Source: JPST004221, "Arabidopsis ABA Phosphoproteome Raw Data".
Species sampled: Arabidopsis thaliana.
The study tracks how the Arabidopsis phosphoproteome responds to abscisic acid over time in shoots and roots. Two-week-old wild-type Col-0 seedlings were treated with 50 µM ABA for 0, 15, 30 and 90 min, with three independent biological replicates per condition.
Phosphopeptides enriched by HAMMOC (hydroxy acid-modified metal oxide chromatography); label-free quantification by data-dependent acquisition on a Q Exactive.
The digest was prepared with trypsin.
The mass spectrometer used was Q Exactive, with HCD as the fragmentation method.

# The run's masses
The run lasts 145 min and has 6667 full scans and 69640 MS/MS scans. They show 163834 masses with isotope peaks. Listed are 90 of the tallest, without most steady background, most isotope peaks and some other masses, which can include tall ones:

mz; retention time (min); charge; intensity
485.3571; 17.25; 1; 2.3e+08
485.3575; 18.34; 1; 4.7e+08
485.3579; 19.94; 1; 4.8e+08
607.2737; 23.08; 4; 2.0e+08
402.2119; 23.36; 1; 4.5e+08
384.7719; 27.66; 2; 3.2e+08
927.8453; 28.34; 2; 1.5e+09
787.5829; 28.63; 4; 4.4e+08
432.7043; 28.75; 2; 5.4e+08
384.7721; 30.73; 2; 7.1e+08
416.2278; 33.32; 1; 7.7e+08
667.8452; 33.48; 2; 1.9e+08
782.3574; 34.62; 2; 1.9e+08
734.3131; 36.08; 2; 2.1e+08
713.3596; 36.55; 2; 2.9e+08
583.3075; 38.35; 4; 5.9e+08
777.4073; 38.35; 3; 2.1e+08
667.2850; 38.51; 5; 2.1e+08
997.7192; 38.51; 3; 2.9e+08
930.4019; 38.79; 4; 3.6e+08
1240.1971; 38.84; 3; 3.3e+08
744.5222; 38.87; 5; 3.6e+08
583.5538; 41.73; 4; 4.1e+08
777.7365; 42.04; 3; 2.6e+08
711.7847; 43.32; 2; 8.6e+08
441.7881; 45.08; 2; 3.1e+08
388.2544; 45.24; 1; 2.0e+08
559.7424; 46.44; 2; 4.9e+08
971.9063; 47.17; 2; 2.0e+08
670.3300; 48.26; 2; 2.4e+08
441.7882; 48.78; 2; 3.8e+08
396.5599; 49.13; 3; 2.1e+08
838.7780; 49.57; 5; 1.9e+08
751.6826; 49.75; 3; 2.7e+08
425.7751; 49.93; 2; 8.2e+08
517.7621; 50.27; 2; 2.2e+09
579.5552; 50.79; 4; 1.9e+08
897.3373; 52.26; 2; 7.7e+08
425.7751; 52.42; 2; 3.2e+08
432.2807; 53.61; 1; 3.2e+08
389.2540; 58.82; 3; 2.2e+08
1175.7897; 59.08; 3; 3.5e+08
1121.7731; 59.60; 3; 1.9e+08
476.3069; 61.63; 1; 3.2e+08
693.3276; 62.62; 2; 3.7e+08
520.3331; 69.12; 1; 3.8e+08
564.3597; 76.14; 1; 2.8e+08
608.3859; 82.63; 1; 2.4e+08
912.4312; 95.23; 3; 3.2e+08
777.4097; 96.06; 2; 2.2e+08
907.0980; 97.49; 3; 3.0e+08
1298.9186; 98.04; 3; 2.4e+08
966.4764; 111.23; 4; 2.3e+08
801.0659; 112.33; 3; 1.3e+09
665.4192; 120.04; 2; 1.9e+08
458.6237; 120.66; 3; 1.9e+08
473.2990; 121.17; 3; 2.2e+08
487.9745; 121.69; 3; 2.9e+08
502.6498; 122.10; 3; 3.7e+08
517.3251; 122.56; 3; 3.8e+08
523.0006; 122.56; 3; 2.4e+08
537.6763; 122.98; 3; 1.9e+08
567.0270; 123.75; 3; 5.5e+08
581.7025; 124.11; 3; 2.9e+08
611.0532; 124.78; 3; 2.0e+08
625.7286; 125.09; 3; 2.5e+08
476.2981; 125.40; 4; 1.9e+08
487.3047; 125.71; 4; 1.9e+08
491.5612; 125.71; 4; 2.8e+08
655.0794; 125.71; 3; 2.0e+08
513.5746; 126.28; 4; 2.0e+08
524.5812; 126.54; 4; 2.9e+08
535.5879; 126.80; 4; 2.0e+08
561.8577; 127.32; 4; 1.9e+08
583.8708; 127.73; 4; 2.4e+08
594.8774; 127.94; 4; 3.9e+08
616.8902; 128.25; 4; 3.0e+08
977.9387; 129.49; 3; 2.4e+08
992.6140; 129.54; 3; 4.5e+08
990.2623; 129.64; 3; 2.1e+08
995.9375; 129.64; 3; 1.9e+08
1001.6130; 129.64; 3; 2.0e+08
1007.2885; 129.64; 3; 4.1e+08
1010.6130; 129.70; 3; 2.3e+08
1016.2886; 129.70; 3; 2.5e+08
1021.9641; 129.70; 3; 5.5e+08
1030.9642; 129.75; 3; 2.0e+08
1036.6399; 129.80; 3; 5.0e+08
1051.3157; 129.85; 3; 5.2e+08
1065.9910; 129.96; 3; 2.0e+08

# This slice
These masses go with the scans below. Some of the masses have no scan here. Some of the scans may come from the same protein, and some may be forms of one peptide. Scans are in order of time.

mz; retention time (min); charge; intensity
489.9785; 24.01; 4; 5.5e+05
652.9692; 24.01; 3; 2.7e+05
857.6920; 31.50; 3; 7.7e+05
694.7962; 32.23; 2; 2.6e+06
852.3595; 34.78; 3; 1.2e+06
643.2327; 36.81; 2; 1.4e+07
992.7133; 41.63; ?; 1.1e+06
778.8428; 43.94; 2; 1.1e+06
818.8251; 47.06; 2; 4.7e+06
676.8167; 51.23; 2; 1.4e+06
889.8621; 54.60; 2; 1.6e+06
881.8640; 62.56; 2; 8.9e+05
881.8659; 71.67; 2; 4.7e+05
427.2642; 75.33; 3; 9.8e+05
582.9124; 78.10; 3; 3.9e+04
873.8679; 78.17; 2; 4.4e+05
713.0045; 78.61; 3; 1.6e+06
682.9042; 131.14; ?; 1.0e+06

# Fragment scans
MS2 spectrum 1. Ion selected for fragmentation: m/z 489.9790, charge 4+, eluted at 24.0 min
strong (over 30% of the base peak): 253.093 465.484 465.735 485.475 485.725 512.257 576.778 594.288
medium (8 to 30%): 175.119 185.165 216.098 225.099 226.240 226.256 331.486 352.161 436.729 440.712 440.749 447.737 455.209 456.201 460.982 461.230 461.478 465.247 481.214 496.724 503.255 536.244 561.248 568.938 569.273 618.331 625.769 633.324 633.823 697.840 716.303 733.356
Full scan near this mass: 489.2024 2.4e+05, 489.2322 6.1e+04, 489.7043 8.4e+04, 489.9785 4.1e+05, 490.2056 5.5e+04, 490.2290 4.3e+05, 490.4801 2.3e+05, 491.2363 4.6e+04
ID: DHVIELEEHRKS[Phospho]NDR, 0.99
Source protein: Phytolongin Phyl1.1 (PHYL1.1, Q9SN26)
What each peak is: y1 (175.119) | y7++ (496.724) | y7+++ (331.486) | y8++ (561.248) | y9++ (625.769) | y10+++ (455.209) | y13+++ (568.938) | b2 (253.093) | b3 (352.161) | b4 (465.247) | b5 (594.288) | y7-H3PO4++ (447.737) | y8-H3PO4++ (512.257) | y9-H3PO4++ (576.778) | y10-H3PO4++ (633.324) | y11-H3PO4++ (697.840) | a2 (225.099) | prec-H3PO4++++ (465.484) | prec-H2O++++ (485.475) | prec-NH3++++ (485.725) | prec-H3PO4++++ iso1 (465.735) | y13+++ iso1 (569.273) | y10-H3PO4++ iso1 (633.823)

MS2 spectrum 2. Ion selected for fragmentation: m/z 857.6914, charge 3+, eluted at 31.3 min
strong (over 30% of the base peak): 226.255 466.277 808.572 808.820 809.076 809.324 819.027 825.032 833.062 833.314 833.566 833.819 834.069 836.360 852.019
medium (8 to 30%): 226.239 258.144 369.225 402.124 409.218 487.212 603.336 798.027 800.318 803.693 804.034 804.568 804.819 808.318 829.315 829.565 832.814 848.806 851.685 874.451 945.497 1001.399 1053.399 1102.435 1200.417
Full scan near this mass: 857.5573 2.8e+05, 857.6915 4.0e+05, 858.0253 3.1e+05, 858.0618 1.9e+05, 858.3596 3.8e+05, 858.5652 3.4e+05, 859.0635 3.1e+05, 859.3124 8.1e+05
ID: M[Oxidation]SGQESHDISS[Phospho]GGEQAGVDHPPPR, 0.40; or M[Oxidation]SGQESHDIS[Phospho]SGGEQAGVDHPPPR, 0.30; or M[Oxidation]S[Phospho]GQESHDISSGGEQAGVDHPPPR, 0.10; or M[Oxidation]SGQES[Phospho]HDISSGGEQAGVDHPPPR, 0.10
Source protein: Root phototropism protein 3 (RPT3, Q9FMF5)
What each peak is for the first candidate: y3 (369.225) | y4 (466.277) | y5 (603.336) | y7++ (409.218) | y8 (874.451) | y9 (945.497) | b9 (1001.399) | b20++ (1053.399) | b16-H3PO4++ (800.318) | prec-H3PO4+++ (825.032) | prec-CH4SO+++ (836.360) | prec-H2O+++ (851.685) | prec-NH3+++ (852.019)

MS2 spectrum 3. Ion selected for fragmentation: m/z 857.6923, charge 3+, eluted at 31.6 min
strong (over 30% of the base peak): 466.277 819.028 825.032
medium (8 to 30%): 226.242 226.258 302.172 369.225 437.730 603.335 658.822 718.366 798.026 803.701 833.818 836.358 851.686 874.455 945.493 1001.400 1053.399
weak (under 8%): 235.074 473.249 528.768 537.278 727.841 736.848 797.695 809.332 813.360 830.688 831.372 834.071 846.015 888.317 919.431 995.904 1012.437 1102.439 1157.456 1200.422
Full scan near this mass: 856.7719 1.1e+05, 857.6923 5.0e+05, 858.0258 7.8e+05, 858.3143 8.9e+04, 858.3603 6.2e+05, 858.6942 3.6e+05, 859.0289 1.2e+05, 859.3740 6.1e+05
ID: M[Oxidation]SGQESHDISS[Phospho]GGEQAGVDHPPPR, 0.60; or M[Oxidation]SGQESHDIS[Phospho]SGGEQAGVDHPPPR, 0.40
Source protein: Root phototropism protein 3 (RPT3, Q9FMF5)
What each peak is for the first candidate: y3 (369.225) | y4 (466.277) | y5 (603.335) | y5++ (302.172) | y6 (718.366) | y8 (874.455) | y8++ (437.730) | y9 (945.493) | y9++ (473.249) | y10++ (537.278) | y13++ (658.822) | b2 (235.074) | b8 (888.317) | b9 (1001.400) | b20++ (1053.399) | y10-NH3++ (528.768) | y15-H3PO4++ (736.848) | y18-H3PO4++ (919.431) | b11-H3PO4 (1157.456) | prec-H3PO4+++ (825.032) | prec-CH4SO+++ (836.358) | prec-H2O+++ (851.686)

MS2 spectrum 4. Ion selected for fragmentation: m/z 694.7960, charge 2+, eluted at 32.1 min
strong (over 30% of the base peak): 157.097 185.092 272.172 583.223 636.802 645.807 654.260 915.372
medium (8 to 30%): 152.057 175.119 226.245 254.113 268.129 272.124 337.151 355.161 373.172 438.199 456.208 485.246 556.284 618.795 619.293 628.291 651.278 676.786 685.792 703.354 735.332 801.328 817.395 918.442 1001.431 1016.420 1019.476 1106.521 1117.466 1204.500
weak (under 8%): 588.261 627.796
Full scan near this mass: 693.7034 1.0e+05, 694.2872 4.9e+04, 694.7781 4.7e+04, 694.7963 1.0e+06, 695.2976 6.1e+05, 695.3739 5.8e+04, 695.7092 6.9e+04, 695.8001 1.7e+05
ID: SPSTTNFAGSS[Phospho]PR, 0.95
Source protein: Root phototropism protein 3 (RPT3, Q9FMF5)
What each peak is: y1 (175.119) | y2 (272.172) | y5 (583.223) | y6 (654.260) | y7 (801.328) | y8 (915.372) | y9 (1016.420) | y10 (1117.466) | y11 (1204.500) | y12++ (651.278) | b2 (185.092) | b3 (272.124) | b4 (373.172) | b6 (588.261) | b7 (735.332) | y5-H3PO4 (485.246) | y6-H3PO4 (556.284) | y7-H3PO4 (703.354) | y8-H3PO4 (817.395) | y9-H3PO4 (918.442) | y11-H3PO4 (1106.521) | b3-H2O (254.113) | b4-H2O (355.161) | b5-H2O (456.208) | a2 (157.097) | prec-H3PO4++ (645.807) | prec-H2O++ (685.792)

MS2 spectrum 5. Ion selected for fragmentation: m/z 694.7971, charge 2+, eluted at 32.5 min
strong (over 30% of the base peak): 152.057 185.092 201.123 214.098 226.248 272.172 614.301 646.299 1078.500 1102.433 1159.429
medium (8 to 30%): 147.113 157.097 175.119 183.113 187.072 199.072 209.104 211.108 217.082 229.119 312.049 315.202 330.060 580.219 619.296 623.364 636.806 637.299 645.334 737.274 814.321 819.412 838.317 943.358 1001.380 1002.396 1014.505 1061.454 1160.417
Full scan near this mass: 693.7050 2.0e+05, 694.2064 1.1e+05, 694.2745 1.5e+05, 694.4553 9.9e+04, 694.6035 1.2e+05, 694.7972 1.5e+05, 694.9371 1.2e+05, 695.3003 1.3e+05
ID: unidentified

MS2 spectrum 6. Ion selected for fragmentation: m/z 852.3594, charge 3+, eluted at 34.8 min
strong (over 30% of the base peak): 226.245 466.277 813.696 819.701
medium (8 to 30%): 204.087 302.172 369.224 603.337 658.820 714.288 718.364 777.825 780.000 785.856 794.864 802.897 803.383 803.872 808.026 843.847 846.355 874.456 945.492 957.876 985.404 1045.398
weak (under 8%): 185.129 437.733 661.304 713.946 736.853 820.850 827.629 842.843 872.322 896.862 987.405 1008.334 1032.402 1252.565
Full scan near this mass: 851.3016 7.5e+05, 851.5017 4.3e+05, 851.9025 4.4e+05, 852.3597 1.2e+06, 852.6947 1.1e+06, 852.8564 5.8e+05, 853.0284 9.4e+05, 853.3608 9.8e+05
ID: MSGQESHDISS[Phospho]GGEQAGVDHPPPR, 0.50; or MSGQESHDIS[Phospho]SGGEQAGVDHPPPR, 0.40
Source protein: Root phototropism protein 3 (RPT3, Q9FMF5)
What each peak is for the first candidate: y3 (369.224) | y4 (466.277) | y5 (603.337) | y5++ (302.172) | y6 (718.364) | y8 (874.456) | y8++ (437.733) | y9 (945.492) | y13++ (658.820) | b8 (872.322) | b9 (985.404) | b20++ (1045.398) | y15-H3PO4++ (736.853) | prec-H3PO4+++ (819.701) | prec-H2O+++ (846.355)

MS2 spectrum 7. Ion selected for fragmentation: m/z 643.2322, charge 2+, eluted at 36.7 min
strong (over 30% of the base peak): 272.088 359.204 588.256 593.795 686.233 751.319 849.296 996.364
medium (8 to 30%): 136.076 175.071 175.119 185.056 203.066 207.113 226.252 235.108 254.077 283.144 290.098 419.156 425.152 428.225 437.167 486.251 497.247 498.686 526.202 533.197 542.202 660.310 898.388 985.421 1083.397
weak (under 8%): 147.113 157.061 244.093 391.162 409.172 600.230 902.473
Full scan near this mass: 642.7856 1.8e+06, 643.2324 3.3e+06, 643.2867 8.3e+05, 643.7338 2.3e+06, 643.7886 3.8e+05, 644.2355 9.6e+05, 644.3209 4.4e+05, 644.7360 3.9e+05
ID: DSSFYC[Carbamidomethyl]S[Phospho]PSR, 0.95
Source protein: Root phototropism protein 3 (RPT3, Q9FMF5)
What each peak is: y1 (175.119) | y3 (359.204) | y4 (526.202) | y5 (686.233) | y6 (849.296) | y6++ (425.152) | y7 (996.364) | y7++ (498.686) | y8 (1083.397) | y8++ (542.202) | b2 (203.066) | b3 (290.098) | b4 (437.167) | b5 (600.230) | y4-H3PO4 (428.225) | y5-H3PO4 (588.256) | y6-H3PO4 (751.319) | y7-H3PO4 (898.388) | y8-H3PO4 (985.421) | y8-H2O++ (533.197) | b2-H2O (185.056) | b3-H2O (272.088) | b4-H2O (419.156) | a2 (175.071) | a4 (409.172) | internal SF-CO (207.113) | internal SF (235.108) | immonium Y (136.076)

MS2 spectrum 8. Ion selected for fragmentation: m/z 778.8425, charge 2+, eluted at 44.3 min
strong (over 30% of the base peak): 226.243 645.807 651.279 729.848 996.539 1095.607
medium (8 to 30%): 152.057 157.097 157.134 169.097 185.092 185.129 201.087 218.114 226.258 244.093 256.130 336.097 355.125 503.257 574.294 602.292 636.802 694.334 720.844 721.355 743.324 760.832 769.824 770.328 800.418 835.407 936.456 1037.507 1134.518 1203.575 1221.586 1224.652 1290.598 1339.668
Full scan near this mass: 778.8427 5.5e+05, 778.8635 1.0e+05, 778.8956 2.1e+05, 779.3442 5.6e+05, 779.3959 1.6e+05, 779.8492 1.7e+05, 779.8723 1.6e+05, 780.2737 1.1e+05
ID: APSPS[Phospho]TTNFAGSSPR, 0.95
Source protein: Root phototropism protein 3 (RPT3, Q9FMF5)
What each peak is: y5 (503.257) | y6 (574.294) | y8 (835.407) | y9 (936.456) | y10 (1037.507) | y12++ (651.279) | y14++ (743.324) | b2 (169.097) | b3 (256.130) | y12-H3PO4 (1203.575) | y12-H3PO4++ (602.292) | y13-H3PO4 (1290.598) | y13-H3PO4++ (645.807) | y14-H3PO4++ (694.334) | prec-H3PO4++ (729.848) | prec-NH3++ (770.328) | internal PS-CO (157.097) | internal PS (185.092)
Probable co-eluting peptide: ALSTSKPDPVVEDQA/2 at m/z 778.90, with b2 (185.129) | y2 (218.114) | b8 (800.418) | b10 (996.539) | b11 (1095.607) | b12 (1224.652) | b13 (1339.668)

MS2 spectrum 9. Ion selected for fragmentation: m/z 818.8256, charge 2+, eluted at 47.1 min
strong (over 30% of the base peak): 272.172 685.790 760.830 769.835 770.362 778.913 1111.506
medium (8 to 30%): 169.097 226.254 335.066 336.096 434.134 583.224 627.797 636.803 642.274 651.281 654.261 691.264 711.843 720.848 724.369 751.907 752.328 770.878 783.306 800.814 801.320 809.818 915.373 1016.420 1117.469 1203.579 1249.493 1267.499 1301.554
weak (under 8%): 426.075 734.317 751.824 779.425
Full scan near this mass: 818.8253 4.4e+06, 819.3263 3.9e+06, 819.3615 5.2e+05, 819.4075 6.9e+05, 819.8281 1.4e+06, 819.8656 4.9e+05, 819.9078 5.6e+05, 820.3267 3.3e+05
Compared with scan 8, the neutral mass is about 79.97 Da heavier. The peaks in common include scan 8's b2 and y12++. Moved by the same mass: that scan's b3 to 336.096, y5 to 583.224, y6 to 654.261, y8 to 915.373, y9 to 1016.420.
ID: APS[Phospho]PSTTNFAGSS[Phospho]PR, 0.95
Source protein: Root phototropism protein 3 (RPT3, Q9FMF5)
What each peak is: y2 (272.172) | y5 (583.224) | y6 (654.261) | y8 (915.373) | y9 (1016.420) | y10 (1117.469) | y12 (1301.554) | y12++ (651.281) | y14++ (783.306) | b2 (169.097) | b3 (336.096) | y12-H3PO4 (1203.579) | y12-H2O++ (642.274) | y13-H3PO4++ (685.790) | y14-H3PO4++ (734.317) | b13-H3PO4 (1267.499) | prec-H3PO4++ (769.835) | prec-H2O++ (809.818)

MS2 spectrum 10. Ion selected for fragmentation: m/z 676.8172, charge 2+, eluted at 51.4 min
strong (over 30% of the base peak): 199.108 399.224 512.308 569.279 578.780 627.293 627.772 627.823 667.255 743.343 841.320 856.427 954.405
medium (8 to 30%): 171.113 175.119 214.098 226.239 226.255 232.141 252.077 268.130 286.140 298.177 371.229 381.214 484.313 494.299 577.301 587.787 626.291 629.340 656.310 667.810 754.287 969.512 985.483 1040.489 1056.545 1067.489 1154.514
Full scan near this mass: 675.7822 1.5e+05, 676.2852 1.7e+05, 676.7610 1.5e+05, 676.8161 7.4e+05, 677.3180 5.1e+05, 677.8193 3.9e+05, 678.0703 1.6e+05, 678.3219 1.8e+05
ID: TPSLLSSPGNS[Phospho]GR, 0.99
Source protein: hypothetical protein (AT9943_LOCUS6872, A0A7G2E8V0)
What each peak is: y1 (175.119) | y2 (232.141) | y6 (667.255) | y7 (754.287) | y8 (841.320) | y9 (954.405) | y10 (1067.489) | y11 (1154.514) | y12++ (626.291) | b2 (199.108) | b3 (286.140) | b4 (399.224) | b5 (512.308) | y6-H3PO4 (569.279) | y7-H3PO4 (656.310) | y8-H3PO4 (743.343) | y9-H3PO4 (856.427) | y10-H3PO4 (969.512) | y11-H3PO4 (1056.545) | y12-H3PO4++ (577.301) | b3-H2O (268.130) | b4-H2O (381.214) | b5-H2O (494.299) | a2 (171.113) | a4 (371.229) | a5 (484.313) | prec-H3PO4++ (627.823) | prec-H2O++ (667.810) | internal PSL (298.177)

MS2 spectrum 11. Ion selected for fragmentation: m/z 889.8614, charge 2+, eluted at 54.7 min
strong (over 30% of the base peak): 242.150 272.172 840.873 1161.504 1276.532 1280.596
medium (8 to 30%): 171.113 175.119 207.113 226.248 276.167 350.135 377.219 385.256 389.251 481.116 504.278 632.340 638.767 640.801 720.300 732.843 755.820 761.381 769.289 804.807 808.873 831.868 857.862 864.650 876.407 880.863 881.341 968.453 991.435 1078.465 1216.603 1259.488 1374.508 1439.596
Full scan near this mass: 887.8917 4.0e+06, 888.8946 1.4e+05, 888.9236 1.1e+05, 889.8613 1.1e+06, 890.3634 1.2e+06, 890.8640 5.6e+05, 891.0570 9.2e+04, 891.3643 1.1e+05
ID: M[Oxidation]S[Phospho]PSPSQSM[Oxidation]YADIPR, 0.85
Source protein: Root phototropism protein 3 (RPT3, Q9FMF5)
What each peak is: y1 (175.119) | y2 (272.172) | y3 (385.256) | y8 (968.453) | y11 (1280.596) | y11++ (640.801) | y13++ (732.843) | y11-CH4SO (1216.603) | b4-H2O (481.116) | prec-H3PO4++ (840.873) | prec-CH4SO++ (857.862) | prec-H2O++ (880.863) | prec-NH3++ (881.341) | internal YAD (350.135)

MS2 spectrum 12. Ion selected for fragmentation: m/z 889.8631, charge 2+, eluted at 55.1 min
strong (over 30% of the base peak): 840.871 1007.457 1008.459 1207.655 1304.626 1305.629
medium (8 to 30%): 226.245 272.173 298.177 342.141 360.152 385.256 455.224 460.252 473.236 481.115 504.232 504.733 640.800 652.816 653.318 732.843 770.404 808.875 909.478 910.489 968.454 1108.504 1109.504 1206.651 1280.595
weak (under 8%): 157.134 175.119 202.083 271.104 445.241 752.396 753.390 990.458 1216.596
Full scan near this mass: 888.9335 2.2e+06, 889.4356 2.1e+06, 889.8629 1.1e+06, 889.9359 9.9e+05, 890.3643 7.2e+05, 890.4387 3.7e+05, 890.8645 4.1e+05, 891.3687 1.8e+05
The same precursor as scan 11 and at about the same time. The peaks in common include scan 11's y1, y2, y3, y8, y11, y11++ and y13++.
ID: M[Oxidation]S[Phospho]PSPSQSM[Oxidation]YADIPR, 0.85
Source protein: Root phototropism protein 3 (RPT3, Q9FMF5)
What each peak is: y1 (175.119) | y2 (272.173) | y3 (385.256) | y8 (968.454) | y11 (1280.595) | y11++ (640.800) | y13++ (732.843) | y11-CH4SO (1216.596) | b4-H2O (481.115) | prec-H3PO4++ (840.871)

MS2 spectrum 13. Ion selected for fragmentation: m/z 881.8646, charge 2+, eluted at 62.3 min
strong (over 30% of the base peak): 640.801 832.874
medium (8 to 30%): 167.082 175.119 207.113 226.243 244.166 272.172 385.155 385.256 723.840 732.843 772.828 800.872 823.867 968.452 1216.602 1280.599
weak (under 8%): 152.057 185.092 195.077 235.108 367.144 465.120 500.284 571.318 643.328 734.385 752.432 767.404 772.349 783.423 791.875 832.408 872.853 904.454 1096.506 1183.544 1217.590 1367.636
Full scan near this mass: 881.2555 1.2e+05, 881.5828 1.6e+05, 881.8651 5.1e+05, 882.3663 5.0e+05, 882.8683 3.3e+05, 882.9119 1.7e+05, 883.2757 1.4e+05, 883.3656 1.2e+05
Against scan 11, this peptide measures about 15.99 Da lighter. The peaks in common include scan 11's y1, y2, y3, y8, y11, y11++ and y13++.
ID: MS[Phospho]PSPSQSM[Oxidation]YADIPR, 0.70; or MSPS[Phospho]PSQSM[Oxidation]YADIPR, 0.30
Source protein: Root phototropism protein 3 (RPT3, Q9FMF5)
What each peak is for the first candidate: y1 (175.119) | y2 (272.172) | y3 (385.256) | y4 (500.284) | y5 (571.318) | y6 (734.385) | y8 (968.452) | y9 (1096.506) | y10 (1183.544) | y11 (1280.599) | y11++ (640.801) | y12 (1367.636) | y13++ (732.843) | y8-CH4SO (904.454) | y11-CH4SO (1216.602) | y13-H2O++ (723.840) | b4-H3PO4 (385.155) | b4-H2O (465.120) | prec-H3PO4++ (832.874) | prec-H2O++ (872.853) | internal PS-H2O (167.082) | internal PS (185.092) | internal YA-CO (207.113) | internal YA (235.108)

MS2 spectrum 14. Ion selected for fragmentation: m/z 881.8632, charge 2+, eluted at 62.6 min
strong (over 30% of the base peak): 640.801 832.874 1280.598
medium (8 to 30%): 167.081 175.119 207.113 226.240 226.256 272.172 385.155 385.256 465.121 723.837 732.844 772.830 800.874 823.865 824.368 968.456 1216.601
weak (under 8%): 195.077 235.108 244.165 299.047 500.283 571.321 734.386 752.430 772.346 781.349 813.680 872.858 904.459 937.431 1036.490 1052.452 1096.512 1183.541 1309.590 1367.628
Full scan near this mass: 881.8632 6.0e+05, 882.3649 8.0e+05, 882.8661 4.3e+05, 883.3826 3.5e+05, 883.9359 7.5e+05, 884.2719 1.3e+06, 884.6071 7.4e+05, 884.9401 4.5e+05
Relative to scan 11, this peptide measures about 16.00 Da lighter. Recurring here: scan 11's y1, y2, y3, y8, y11, y11++ and y13++.
ID: MS[Phospho]PSPSQSM[Oxidation]YADIPR, 0.95
Source protein: Root phototropism protein 3 (RPT3, Q9FMF5)
What each peak is: y1 (175.119) | y2 (272.172) | y3 (385.256) | y4 (500.283) | y5 (571.321) | y6 (734.386) | y8 (968.456) | y9 (1096.512) | y10 (1183.541) | y11 (1280.598) | y11++ (640.801) | y12 (1367.628) | y13++ (732.844) | b2 (299.047) | y8-CH4SO (904.459) | y11-CH4SO (1216.601) | y13-H2O++ (723.837) | b4-H3PO4 (385.155) | b4-H2O (465.121) | prec-H3PO4++ (832.874) | prec-H2O++ (872.858) | internal YA-CO (207.113) | internal YA (235.108)

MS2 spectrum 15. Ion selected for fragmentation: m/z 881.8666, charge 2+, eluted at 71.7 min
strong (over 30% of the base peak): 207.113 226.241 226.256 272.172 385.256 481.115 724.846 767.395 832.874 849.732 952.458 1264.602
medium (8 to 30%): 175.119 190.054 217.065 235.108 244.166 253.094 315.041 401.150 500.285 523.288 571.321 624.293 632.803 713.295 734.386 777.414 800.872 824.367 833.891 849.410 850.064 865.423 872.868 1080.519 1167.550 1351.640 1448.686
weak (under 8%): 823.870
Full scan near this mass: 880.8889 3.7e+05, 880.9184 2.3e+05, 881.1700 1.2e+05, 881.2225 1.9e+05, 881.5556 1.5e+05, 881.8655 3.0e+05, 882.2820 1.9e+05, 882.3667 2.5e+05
The same precursor as scan 14, but 9 min later. A modification may sit on another residue here, which would move the fragments between the two sites. Recurring here: that scan's y1, y2, y3, y4, y5 and y6.
ID: M[Oxidation]S[Phospho]PSPSQSMYADIPR, 0.99
Source protein: Root phototropism protein 3 (RPT3, Q9FMF5)
What each peak is: y1 (175.119) | y2 (272.172) | y3 (385.256) | y4 (500.285) | y5 (571.321) | y6 (734.386) | y7 (865.423) | y8 (952.458) | y9 (1080.519) | y10 (1167.550) | y11 (1264.602) | y11++ (632.803) | y12 (1351.640) | y13 (1448.686) | y13++ (724.846) | b2 (315.041) | y11-NH3++ (624.293) | b2-H3PO4 (217.065) | b4-H3PO4 (401.150) | b4-H2O (481.115) | b7-H3PO4 (713.295) | prec-H3PO4++ (832.874) | internal YA-CO (207.113) | internal YA (235.108)

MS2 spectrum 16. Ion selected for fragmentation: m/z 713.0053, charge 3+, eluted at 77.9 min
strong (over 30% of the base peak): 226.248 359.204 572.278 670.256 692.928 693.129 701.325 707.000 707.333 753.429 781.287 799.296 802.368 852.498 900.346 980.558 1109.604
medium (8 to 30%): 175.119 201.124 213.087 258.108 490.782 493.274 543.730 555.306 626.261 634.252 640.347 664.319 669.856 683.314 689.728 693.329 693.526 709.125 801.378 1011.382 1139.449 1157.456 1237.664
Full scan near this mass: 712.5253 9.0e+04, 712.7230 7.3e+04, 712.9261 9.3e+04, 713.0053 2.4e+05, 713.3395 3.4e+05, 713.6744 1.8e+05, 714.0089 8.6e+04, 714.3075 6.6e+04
ID: LLEHFLVQEQTEGSS[Phospho]PSR, 0.85; or LLEHFLVQEQTEGS[Phospho]SPSR, 0.10
Source protein: Root phototropism protein 3 (RPT3, Q9FMF5)
What each peak is for the first candidate: y1 (175.119) | y3 (359.204) | y6 (670.256) | y7 (799.296) | y8 (900.346) | y10 (1157.456) | b4 (493.274) | b5 (640.347) | b6 (753.429) | b7 (852.498) | b8 (980.558) | b8++ (490.782) | b9 (1109.604) | b9++ (555.306) | b10 (1237.664) | b11++ (669.856) | y6-H3PO4 (572.278) | y7-H3PO4 (701.325) | y7-H2O (781.287) | y8-H3PO4 (802.368) | y9-NH3 (1011.382) | y11-H2O++ (634.252) | prec-H2O+++ (707.000) | prec-NH3+++ (707.333) | internal QE (258.108)

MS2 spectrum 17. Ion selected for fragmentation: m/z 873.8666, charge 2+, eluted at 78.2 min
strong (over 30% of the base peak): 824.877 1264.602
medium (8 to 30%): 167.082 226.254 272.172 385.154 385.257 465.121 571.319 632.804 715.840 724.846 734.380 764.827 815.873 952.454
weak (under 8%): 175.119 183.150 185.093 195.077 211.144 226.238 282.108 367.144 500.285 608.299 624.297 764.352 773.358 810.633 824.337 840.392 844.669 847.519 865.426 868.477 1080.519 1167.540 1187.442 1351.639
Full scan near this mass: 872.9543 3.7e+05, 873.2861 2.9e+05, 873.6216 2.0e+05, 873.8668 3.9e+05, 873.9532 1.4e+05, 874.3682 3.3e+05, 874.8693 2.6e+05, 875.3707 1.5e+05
Relative to scan 14, this peptide measures about 15.99 Da lighter. The peaks in common include that scan's y1, y2, y3, y4, y5 and y6. Moved by the same mass, divided by the ion's charge: that scan's y8 to 952.454, y9 to 1080.519, y10 to 1167.540, y11 to 1264.602, y11++ to 632.804.
ID: MS[Phospho]PSPSQSMYADIPR, 0.90; or MSPS[Phospho]PSQSMYADIPR, 0.05
Source protein: Root phototropism protein 3 (RPT3, Q9FMF5)
What each peak is for the first candidate: y1 (175.119) | y2 (272.172) | y3 (385.257) | y4 (500.285) | y5 (571.319) | y6 (734.380) | y7 (865.426) | y8 (952.454) | y9 (1080.519) | y10 (1167.540) | y11 (1264.602) | y11++ (632.804) | y12 (1351.639) | y13++ (724.846) | y11-NH3++ (624.297) | y13-H2O++ (715.840) | b4-H3PO4 (385.154) | b4-H2O (465.121) | prec-H3PO4++ (824.877) | internal PS-H2O (167.082) | internal IP-CO (183.150) | internal PS (185.093) | internal IP (211.144)

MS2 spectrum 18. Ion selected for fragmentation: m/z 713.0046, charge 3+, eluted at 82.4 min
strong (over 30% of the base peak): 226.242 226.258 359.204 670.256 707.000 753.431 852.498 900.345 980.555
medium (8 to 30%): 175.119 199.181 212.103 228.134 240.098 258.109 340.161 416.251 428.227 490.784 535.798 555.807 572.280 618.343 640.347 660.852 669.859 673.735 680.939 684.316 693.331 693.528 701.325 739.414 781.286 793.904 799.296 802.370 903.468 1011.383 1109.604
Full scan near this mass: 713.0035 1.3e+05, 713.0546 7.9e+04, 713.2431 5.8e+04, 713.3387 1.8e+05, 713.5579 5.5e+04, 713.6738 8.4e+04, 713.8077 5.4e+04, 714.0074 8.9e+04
The same precursor as scan 16, but 5 min later. The peaks in common include that scan's b8++, b9, b11++, y1, y3, y6, y7 and y8.
ID: LLEHFLVQEQTEGSS[Phospho]PSR, 0.95
Source protein: Root phototropism protein 3 (RPT3, Q9FMF5)
What each peak is: y1 (175.119) | y3 (359.204) | y6 (670.256) | y7 (799.296) | y8 (900.345) | b5 (640.347) | b6 (753.431) | b7 (852.498) | b8 (980.555) | b8++ (490.784) | b9 (1109.604) | b11++ (669.859) | y4-H3PO4 (428.227) | y6-H3PO4 (572.280) | y7-H3PO4 (701.325) | y7-H2O (781.286) | y8-H3PO4 (802.370) | y9-NH3 (1011.383) | b11-H2O++ (660.852) | a2 (199.181) | prec-H2O+++ (707.000) | internal VQ (228.134) | internal QE-H2O (240.098) | internal QE (258.109)

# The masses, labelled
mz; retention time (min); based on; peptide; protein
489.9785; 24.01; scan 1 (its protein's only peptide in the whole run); DHVIELEEHRKS[Phospho]NDR; PHYL1.1 (rests on one peptide)
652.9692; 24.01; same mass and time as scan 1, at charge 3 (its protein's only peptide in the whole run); DHVIELEEHRKS[Phospho]NDR; PHYL1.1 (rests on one peptide)
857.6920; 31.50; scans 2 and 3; M[Oxidation]SGQESHDISS[Phospho]GGEQAGVDHPPPR (site uncertain); RPT3
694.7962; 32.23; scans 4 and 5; SPSTTNFAGSS[Phospho]PR; RPT3
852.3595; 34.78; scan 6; MSGQESHDISS[Phospho]GGEQAGVDHPPPR (site uncertain); RPT3
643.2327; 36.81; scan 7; DSSFYC[Carbamidomethyl]S[Phospho]PSR; RPT3
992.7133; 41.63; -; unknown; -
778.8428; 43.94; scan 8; APSPS[Phospho]TTNFAGSSPR; RPT3
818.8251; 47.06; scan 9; APS[Phospho]PSTTNFAGSS[Phospho]PR; RPT3
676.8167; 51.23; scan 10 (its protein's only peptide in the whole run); TPSLLSSPGNS[Phospho]GR; hypothetical protein (A0A7G2E8V0) (rests on one peptide)
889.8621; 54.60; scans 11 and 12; M[Oxidation]S[Phospho]PSPSQSM[Oxidation]YADIPR; RPT3
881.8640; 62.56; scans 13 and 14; MS[Phospho]PSPSQSM[Oxidation]YADIPR; RPT3
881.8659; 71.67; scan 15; M[Oxidation]S[Phospho]PSPSQSMYADIPR; RPT3
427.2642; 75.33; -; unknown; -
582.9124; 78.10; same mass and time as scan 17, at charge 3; MS[Phospho]PSPSQSMYADIPR (site uncertain); RPT3
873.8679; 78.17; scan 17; MS[Phospho]PSPSQSMYADIPR (site uncertain); RPT3
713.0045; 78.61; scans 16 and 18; LLEHFLVQEQTEGSS[Phospho]PSR; RPT3
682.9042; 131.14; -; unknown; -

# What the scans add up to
- Scans 2, 3, 4, 6, 7, 8, 9, 11, 12, 13, 14, 15, 16, 17 and 18: 6 peptides of Root phototropism protein 3 (RPT3, Q9FMF5). These scans cover residues 211-225, 231-240, 453-485 and 713-736 of its 746 residues.